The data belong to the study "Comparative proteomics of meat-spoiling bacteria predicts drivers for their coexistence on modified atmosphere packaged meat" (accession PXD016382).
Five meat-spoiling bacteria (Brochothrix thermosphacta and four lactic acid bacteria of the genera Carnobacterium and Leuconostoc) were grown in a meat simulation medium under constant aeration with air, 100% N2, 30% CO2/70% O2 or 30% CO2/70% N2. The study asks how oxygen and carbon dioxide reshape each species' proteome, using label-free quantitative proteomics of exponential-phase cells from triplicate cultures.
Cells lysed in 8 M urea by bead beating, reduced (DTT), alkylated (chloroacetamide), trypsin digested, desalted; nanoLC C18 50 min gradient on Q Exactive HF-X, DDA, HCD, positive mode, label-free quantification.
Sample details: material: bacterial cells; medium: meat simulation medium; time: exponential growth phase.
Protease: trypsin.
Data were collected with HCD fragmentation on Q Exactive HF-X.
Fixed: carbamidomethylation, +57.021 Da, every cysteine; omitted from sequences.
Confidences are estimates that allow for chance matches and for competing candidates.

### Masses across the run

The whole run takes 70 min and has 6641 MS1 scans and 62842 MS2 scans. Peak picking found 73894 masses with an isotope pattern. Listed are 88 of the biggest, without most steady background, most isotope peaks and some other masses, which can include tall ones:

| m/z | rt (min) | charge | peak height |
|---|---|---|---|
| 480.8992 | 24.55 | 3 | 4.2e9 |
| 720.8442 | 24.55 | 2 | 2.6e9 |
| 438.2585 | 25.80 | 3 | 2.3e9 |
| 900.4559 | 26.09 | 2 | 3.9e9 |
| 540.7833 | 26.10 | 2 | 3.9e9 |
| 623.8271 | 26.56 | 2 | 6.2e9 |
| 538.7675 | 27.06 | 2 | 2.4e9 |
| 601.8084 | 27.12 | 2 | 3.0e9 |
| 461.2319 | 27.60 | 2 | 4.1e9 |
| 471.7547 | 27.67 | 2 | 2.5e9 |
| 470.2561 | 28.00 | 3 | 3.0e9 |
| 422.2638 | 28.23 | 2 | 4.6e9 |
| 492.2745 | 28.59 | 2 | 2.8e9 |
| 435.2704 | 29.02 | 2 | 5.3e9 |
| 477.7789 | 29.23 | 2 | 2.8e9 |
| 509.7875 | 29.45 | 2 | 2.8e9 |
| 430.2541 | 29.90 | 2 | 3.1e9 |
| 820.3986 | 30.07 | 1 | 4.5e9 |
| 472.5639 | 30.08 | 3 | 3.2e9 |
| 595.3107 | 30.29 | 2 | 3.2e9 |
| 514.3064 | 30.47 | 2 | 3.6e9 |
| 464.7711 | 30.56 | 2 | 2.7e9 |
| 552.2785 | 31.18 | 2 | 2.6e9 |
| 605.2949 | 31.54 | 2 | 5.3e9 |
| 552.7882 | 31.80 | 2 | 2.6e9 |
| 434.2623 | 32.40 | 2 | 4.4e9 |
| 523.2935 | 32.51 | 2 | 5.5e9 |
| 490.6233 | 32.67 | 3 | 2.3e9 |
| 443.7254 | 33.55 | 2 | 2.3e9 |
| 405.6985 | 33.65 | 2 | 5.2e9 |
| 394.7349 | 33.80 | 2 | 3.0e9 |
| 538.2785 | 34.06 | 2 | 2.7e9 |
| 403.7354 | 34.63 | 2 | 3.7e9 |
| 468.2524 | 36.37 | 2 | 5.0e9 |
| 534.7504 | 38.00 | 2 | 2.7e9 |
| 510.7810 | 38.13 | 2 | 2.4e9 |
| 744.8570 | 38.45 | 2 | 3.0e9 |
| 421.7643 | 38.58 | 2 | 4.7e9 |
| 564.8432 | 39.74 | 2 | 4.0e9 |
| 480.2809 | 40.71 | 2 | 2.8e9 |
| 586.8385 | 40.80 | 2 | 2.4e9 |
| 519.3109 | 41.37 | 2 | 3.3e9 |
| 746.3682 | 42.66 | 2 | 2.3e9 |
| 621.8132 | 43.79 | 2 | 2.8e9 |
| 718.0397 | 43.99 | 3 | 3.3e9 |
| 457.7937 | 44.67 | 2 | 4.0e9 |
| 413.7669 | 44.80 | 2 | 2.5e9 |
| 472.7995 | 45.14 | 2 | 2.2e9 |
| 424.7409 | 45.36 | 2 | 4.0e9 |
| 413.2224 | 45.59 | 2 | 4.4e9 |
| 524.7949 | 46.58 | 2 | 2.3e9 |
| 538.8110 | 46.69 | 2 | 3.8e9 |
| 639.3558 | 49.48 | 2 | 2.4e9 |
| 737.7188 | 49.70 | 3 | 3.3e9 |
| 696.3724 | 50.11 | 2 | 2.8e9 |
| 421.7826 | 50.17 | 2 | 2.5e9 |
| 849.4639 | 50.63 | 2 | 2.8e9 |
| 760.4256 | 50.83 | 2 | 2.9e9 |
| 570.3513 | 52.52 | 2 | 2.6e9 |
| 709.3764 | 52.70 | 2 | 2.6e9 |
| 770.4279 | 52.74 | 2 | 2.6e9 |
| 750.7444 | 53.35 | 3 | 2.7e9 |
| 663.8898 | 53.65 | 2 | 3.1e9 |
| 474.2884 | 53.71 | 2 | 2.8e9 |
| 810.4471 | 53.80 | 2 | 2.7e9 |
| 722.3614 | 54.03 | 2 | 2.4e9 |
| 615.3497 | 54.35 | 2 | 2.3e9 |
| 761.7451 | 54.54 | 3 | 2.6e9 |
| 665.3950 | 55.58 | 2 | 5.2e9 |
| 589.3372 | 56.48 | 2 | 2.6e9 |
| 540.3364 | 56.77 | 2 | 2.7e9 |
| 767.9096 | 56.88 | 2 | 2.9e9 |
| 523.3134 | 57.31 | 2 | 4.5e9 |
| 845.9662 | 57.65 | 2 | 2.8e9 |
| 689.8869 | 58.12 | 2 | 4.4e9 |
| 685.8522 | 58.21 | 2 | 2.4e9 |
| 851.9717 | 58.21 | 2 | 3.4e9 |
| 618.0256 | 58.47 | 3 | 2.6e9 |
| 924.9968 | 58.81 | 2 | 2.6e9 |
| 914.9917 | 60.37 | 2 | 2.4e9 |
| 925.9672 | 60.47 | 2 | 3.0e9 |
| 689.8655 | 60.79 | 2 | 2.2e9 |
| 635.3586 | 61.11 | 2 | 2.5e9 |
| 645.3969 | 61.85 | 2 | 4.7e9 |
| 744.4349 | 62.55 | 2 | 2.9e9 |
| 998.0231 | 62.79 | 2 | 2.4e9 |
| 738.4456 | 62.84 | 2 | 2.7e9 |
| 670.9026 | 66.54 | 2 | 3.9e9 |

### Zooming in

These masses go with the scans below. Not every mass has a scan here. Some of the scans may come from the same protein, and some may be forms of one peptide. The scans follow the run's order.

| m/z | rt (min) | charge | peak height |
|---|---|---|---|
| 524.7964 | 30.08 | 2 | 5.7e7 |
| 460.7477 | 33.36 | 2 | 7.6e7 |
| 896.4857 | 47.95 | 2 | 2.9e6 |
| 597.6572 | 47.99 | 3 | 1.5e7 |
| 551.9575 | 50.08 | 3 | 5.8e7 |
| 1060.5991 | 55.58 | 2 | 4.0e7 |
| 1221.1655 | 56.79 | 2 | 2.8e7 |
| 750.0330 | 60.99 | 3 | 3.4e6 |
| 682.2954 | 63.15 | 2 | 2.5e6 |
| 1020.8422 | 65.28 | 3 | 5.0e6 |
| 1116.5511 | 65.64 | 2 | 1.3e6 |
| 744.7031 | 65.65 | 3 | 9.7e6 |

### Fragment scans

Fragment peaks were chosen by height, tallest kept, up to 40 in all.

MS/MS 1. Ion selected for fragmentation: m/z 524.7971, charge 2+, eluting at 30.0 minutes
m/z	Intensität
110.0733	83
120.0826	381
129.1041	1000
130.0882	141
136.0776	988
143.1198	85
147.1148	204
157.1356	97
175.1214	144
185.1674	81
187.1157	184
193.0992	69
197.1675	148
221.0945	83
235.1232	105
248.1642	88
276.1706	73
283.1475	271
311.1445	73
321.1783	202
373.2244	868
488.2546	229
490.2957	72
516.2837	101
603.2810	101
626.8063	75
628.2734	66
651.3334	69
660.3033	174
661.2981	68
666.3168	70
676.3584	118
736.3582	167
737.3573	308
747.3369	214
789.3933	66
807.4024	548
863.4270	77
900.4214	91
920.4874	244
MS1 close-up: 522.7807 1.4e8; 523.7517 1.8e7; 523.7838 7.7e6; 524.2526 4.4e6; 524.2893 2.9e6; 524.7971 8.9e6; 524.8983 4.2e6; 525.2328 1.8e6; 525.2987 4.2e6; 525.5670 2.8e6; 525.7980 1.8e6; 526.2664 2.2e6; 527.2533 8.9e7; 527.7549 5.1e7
Best hit: KIMADETIK (confident, 99%)
Interpreted peaks: 147.1148: y1, 490.2957: y4, 676.3584: y6, 807.4024: y7, 920.4874: y8, 789.3933: b7, 129.1041: y1-H2O, 130.0882: y1-NH3, 516.2837: precursor-NH3(2+)

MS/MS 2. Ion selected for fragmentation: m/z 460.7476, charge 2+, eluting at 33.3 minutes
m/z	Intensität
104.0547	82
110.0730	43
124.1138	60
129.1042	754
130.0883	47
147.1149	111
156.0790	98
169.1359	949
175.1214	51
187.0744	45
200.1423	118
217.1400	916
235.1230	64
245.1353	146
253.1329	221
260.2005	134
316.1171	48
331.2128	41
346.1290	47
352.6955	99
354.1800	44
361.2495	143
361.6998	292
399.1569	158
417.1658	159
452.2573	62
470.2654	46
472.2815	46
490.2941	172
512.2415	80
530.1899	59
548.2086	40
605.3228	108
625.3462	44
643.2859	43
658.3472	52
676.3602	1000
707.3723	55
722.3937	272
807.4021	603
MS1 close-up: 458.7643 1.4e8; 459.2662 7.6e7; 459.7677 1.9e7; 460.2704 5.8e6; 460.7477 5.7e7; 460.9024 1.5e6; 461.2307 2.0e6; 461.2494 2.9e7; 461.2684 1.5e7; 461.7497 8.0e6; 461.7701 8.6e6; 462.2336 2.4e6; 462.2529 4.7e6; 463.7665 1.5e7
Relative to scan 1, this peptide measures about 128.10 Da lighter. Shared peaks include that scan's y1, y4, y6 and y7.
Best hit: IMADETIK (confident, 99%)
Interpreted peaks: 147.1149: y1, 260.2005: y2, 361.2495: y3, 490.2941: y4, 605.3228: y5, 676.3602: y6, 807.4021: y7, 245.1353: b2, 129.1042: y1-H2O, 130.0883: y1-NH3, 472.2815: y4-H2O, 658.3472: y6-H2O, 643.2859: b6-H2O, 217.1400: a2, 187.0744: int AD, 316.1171: int ADE, 346.1290: int DET, 417.1658: int ADET, 104.0547: immonium M

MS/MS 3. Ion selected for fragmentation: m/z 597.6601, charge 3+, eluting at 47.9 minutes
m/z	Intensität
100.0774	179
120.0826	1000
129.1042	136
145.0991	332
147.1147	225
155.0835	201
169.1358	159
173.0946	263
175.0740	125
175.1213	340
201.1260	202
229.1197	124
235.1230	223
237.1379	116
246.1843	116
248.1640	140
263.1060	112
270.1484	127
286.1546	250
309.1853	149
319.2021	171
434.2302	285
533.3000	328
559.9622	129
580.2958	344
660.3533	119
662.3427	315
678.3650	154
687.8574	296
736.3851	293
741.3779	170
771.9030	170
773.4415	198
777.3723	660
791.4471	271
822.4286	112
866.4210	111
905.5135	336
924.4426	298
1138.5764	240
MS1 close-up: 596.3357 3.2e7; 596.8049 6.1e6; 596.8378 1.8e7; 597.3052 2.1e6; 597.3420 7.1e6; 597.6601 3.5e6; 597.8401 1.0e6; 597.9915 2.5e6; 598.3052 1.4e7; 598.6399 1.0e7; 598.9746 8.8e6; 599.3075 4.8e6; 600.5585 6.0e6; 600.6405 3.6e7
Best hit: IPVVSGHSESIYFEVK (unlikely, 35%)
Interpreted peaks: 147.1147: y1, 246.1843: y2, 741.3779: y13(2+), 434.2302: y7-H2O(2+), 120.0826: immonium F

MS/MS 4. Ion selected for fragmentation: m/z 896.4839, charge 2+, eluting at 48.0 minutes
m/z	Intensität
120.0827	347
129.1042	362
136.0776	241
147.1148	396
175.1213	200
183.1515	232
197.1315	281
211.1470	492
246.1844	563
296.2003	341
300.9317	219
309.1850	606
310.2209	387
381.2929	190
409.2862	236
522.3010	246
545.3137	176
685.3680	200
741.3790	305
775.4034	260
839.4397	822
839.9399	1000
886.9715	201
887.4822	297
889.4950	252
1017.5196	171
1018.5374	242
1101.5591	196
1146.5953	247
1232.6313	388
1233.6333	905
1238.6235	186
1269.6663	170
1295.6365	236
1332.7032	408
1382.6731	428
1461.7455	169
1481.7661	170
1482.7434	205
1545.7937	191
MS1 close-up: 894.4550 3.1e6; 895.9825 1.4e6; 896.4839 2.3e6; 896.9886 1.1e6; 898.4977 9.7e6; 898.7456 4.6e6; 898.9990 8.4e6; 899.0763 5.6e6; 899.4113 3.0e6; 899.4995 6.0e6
Best hit: IPVVSGHSESIYFEVK at M+1 (confident, 99%)
Interpreted peaks: 147.1148: y1, 246.1844: y2, 522.3010: y4, 685.3680: y5, 1101.5591: y9, 1238.6235: y10, 1295.6365: y11, 1382.6731: y12, 741.3790: y13(2+), 839.4397: y15(2+), 211.1470: b2, 409.2862: b4, 1269.6663: b12, 129.1042: y1-H2O, 183.1515: a2, 381.2929: a4, 886.9715: precursor-H2O(2+), 197.1315: int PV, 296.2003: int PVV, 120.0827: immonium F, 136.0776: immonium Y, 839.9399: y15(2+) isotope

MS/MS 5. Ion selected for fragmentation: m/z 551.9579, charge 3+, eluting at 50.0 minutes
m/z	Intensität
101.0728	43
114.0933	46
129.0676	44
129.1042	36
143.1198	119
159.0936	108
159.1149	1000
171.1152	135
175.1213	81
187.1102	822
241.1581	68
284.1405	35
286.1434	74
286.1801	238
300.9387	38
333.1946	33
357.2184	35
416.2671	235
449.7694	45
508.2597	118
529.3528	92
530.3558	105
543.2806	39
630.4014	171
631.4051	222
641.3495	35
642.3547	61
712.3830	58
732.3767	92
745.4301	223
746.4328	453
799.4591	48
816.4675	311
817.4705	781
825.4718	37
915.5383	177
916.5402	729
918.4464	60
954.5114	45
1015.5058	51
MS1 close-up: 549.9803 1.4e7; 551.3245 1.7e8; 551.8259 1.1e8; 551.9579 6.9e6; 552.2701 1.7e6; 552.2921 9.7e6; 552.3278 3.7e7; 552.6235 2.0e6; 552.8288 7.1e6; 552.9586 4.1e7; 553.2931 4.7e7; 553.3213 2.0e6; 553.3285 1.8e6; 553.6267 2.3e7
Best hit: GAAWNSIEIAESLHR (probable, 90%)
Interpreted peaks: 175.1213: y1, 641.3495: y5, 712.3830: y6, 825.4718: y7, 954.5114: y8, 129.0676: b2, 101.0728: a2, 159.0936: immonium W
Likely interfering peptide: SVVADTLGALR, charge 2, m/z 551.32; its peaks: 187.1102: b2, 286.1801: b3, 357.2184: b4, 416.2671: y4, 529.3528: y5, 630.4014: y6, 745.4301: y7, 816.4675: y8, 915.5383: y9

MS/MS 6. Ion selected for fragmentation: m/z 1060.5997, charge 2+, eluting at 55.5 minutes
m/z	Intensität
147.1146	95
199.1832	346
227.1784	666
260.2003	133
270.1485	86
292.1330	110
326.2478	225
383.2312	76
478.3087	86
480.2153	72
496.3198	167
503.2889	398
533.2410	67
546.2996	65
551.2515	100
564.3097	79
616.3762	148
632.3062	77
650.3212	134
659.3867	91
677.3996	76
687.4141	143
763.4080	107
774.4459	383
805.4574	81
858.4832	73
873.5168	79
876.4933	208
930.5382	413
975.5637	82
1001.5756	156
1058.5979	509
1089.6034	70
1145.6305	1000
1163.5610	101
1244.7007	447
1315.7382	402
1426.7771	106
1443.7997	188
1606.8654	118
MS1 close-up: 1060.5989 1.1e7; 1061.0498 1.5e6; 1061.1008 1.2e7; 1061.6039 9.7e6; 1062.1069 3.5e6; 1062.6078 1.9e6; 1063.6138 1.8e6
Best hit: IIVSTYQAVSGAGVSAINELK (confident, 99%)
Interpreted peaks: 147.1146: y1, 260.2003: y2, 503.2889: y4, 616.3762: y5, 687.4141: y6, 774.4459: y7, 873.5168: y8, 930.5382: y9, 1001.5756: y10, 1058.5979: y11, 1145.6305: y12, 1244.7007: y13, 1315.7382: y14, 1443.7997: y15, 1606.8654: y16, 227.1784: b2, 326.2478: b3, 677.3996: b6, 805.4574: b7, 876.4933: b8, 975.5637: b9, 564.3097: y12-H2O(2+), 1426.7771: y15-NH3, 496.3198: b5-H2O, 659.3867: b6-H2O, 858.4832: b8-H2O, 199.1832: a2, 292.1330: int YQ, 480.2153: int STYQ

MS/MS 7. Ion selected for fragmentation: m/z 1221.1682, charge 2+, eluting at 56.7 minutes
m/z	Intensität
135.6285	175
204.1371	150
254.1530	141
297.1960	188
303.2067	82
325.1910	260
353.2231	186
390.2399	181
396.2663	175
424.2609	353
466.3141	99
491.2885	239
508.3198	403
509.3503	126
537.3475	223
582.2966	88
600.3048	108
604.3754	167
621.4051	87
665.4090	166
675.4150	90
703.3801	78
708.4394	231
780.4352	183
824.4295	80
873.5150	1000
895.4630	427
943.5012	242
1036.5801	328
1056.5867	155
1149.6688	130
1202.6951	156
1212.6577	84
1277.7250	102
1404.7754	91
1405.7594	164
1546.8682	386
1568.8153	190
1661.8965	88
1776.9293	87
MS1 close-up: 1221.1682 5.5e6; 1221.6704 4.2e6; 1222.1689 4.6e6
Best hit: APGVVLQDDPATQLYPTALTSVGK (confident, 99%)
Interpreted peaks: 204.1371: y2, 303.2067: y3, 390.2399: y4, 491.2885: y5, 604.3754: y6, 675.4150: y7, 873.5150: y9, 1036.5801: y10, 1149.6688: y11, 1277.7250: y12, 1546.8682: y15, 1661.8965: y16, 1776.9293: y17, 325.1910: b4, 424.2609: b5, 537.3475: b6, 665.4090: b7, 780.4352: b8, 895.4630: b9, 1405.7594: b14, 1568.8153: b15, 297.1960: a4, 396.2663: a5, 509.3503: a6, 1212.6577: precursor-NH3(2+), 254.1530: int PGV, 353.2231: int PGVV

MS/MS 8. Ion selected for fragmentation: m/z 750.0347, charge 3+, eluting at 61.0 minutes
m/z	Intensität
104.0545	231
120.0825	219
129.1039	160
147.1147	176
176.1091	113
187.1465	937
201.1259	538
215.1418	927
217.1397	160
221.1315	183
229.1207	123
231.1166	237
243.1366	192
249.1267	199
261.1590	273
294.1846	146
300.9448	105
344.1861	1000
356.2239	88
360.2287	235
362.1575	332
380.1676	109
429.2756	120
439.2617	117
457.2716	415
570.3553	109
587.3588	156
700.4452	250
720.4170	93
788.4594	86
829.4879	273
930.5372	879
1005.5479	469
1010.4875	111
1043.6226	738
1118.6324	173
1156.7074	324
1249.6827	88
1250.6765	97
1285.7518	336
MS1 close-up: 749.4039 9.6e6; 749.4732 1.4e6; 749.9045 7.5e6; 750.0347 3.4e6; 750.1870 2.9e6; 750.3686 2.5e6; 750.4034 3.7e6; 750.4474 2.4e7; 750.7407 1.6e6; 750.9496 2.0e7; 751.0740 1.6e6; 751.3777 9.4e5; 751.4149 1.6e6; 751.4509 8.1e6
Best hit: DLDDDLGFHM[+15.9949]WVVSDNLLK (possible, 60%)
Interpreted peaks: 147.1147: y1, 187.1465: y3(2+), 788.4594: y7, 1010.4875: y17(2+), 229.1207: b2, 129.1039: y1-H2O, 201.1259: a2, 104.0545: immonium M, 120.0825: immonium F
Likely interfering peptide: TLEILTELNIVNK, charge 2, m/z 750.45; its peaks: 215.1418: b2, 261.1590: y2, 344.1861: b3, 360.2287: y3, 457.2716: b4, 570.3553: b5, 587.3588: y5, 700.4452: y6, 829.4879: y7, 930.5372: y8, 1043.6226: y9, 1156.7074: y10, 1285.7518: y11

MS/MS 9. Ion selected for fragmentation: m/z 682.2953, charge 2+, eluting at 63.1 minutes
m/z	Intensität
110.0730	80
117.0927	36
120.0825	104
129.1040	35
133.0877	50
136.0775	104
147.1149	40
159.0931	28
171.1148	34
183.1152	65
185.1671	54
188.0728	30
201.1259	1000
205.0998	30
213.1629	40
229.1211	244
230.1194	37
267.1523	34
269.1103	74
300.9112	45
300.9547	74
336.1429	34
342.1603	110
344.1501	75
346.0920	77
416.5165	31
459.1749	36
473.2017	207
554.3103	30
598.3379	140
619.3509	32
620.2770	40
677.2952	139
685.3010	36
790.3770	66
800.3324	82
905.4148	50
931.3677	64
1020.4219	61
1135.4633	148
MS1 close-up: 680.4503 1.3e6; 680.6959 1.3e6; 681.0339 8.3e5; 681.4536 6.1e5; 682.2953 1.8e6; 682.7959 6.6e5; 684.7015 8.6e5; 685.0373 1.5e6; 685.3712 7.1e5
Best hit: DLDDDLGFHMW (confident, 99%)
Interpreted peaks: 205.0998: y1, 336.1429: y2, 473.2017: y3, 620.2770: y4, 677.2952: y5, 790.3770: y6, 905.4148: y7, 1020.4219: y8, 1135.4633: y9, 229.1211: b2, 344.1501: b3, 459.1749: b4, 201.1259: a2, 171.1148: int LG, 269.1103: int HM, 342.1603: int GFH, 346.0920: int DDD, 110.0730: immonium H, 120.0825: immonium F, 159.0931: immonium W

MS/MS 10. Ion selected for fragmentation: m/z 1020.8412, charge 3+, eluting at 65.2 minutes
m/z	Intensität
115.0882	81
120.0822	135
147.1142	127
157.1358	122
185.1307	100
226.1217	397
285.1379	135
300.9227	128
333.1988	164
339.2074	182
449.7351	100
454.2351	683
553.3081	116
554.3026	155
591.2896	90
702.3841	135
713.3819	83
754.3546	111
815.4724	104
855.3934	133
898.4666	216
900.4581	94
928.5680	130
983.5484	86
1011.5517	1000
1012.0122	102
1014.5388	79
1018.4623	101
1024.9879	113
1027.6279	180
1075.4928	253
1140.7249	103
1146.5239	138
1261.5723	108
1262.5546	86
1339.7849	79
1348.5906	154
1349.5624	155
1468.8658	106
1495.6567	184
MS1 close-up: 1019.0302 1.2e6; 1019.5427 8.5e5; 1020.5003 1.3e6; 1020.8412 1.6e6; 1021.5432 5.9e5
Best hit: HFPIAFNALPQIDVFSDAGYTYEEWK at M+2 (probable, 95%)
Interpreted peaks: 147.1142: y1, 333.1988: y2, 591.2896: y4, 754.3546: y5, 855.3934: y6, 1018.4623: y7, 1075.4928: y8, 1146.5239: y9, 1261.5723: y10, 1348.5906: y11, 1495.6567: y12, 285.1379: b2, 713.3819: b6, 898.4666: b8, 449.7351: b8(2+), 1011.5517: b9, 1012.0122: b19-H2O(2+), 157.1358: int IA-CO, 185.1307: int IA, 226.1217: int PQ, 339.2074: int LPQ, 454.2351: int PQID, 553.3081: int PQIDV, 120.0822: immonium F

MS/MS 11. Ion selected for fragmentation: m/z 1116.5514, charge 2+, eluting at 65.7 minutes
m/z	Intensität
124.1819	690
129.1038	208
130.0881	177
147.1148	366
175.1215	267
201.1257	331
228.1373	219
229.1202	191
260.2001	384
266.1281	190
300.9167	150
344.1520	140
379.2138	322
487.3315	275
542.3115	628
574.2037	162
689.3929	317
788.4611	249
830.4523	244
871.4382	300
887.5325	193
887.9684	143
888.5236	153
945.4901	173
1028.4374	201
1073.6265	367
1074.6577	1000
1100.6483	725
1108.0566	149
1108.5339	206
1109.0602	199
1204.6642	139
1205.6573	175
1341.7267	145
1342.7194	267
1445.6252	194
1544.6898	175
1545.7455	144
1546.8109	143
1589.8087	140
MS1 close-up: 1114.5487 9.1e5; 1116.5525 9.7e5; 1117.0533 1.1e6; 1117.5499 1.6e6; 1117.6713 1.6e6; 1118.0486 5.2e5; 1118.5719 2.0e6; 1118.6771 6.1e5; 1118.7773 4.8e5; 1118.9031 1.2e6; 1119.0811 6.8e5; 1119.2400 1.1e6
Relative to scan 9, the neutral mass is about 868.51 Da heavier. The peaks in common include that scan's b2 and b3. Shifted by that mass: scan 9's y1 to 1073.6265 (y9 here), y2 to 1204.6642 (y10 here), y3 to 1341.7267 (y11 here).
Best hit: DLDDDLGFHMWVVSDNLLK (confident, 99%)
Interpreted peaks: 147.1148: y1, 260.2001: y2, 487.3315: y4, 689.3929: y6, 788.4611: y7, 887.5325: y8, 1073.6265: y9, 1204.6642: y10, 1341.7267: y11, 229.1202: b2, 344.1520: b3, 574.2037: b5, 1028.4374: b9, 129.1038: y1-H2O, 130.0881: y1-NH3, 201.1257: a2, 1205.6573: y10 isotope

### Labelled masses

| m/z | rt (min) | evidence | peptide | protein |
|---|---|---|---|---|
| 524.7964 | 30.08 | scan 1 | KIMADETIK | asd |
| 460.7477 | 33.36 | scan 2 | IMADETIK | asd |
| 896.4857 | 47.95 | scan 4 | IPVVSGHSESIYFEVK at M+1 | asd |
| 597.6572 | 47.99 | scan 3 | IPVVSGHSESIYFEVK (only a guess) | asd, if the peptide is right |
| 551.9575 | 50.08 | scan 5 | GAAWNSIEIAESLHR | asd |
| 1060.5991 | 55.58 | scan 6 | IIVSTYQAVSGAGVSAINELK | asd |
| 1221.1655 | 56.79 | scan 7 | APGVVLQDDPATQLYPTALTSVGK | asd |
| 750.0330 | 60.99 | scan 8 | DLDDDLGFHM[+15.9949]WVVSDNLLK (uncertain) | asd, if the peptide is right |
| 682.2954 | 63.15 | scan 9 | DLDDDLGFHMW | asd |
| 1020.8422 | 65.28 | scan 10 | HFPIAFNALPQIDVFSDAGYTYEEWK at M+2 | asd |
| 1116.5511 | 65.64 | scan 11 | DLDDDLGFHMWVVSDNLLK | asd |
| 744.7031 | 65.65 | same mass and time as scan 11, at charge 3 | DLDDDLGFHMWVVSDNLLK | asd |

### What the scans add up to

- Scans 1, 2, 4, 5, 6, 7, 9, 10 and 11: 9 peptides of Aspartate-semialdehyde dehydrogenase (asd, A0AAW9JXM8). These scans cover residues 150-170, 195-220, 227-235, 243-258, 274-297 and 308-341 of its 349 residues. Scans 3 and 8 may belong here too.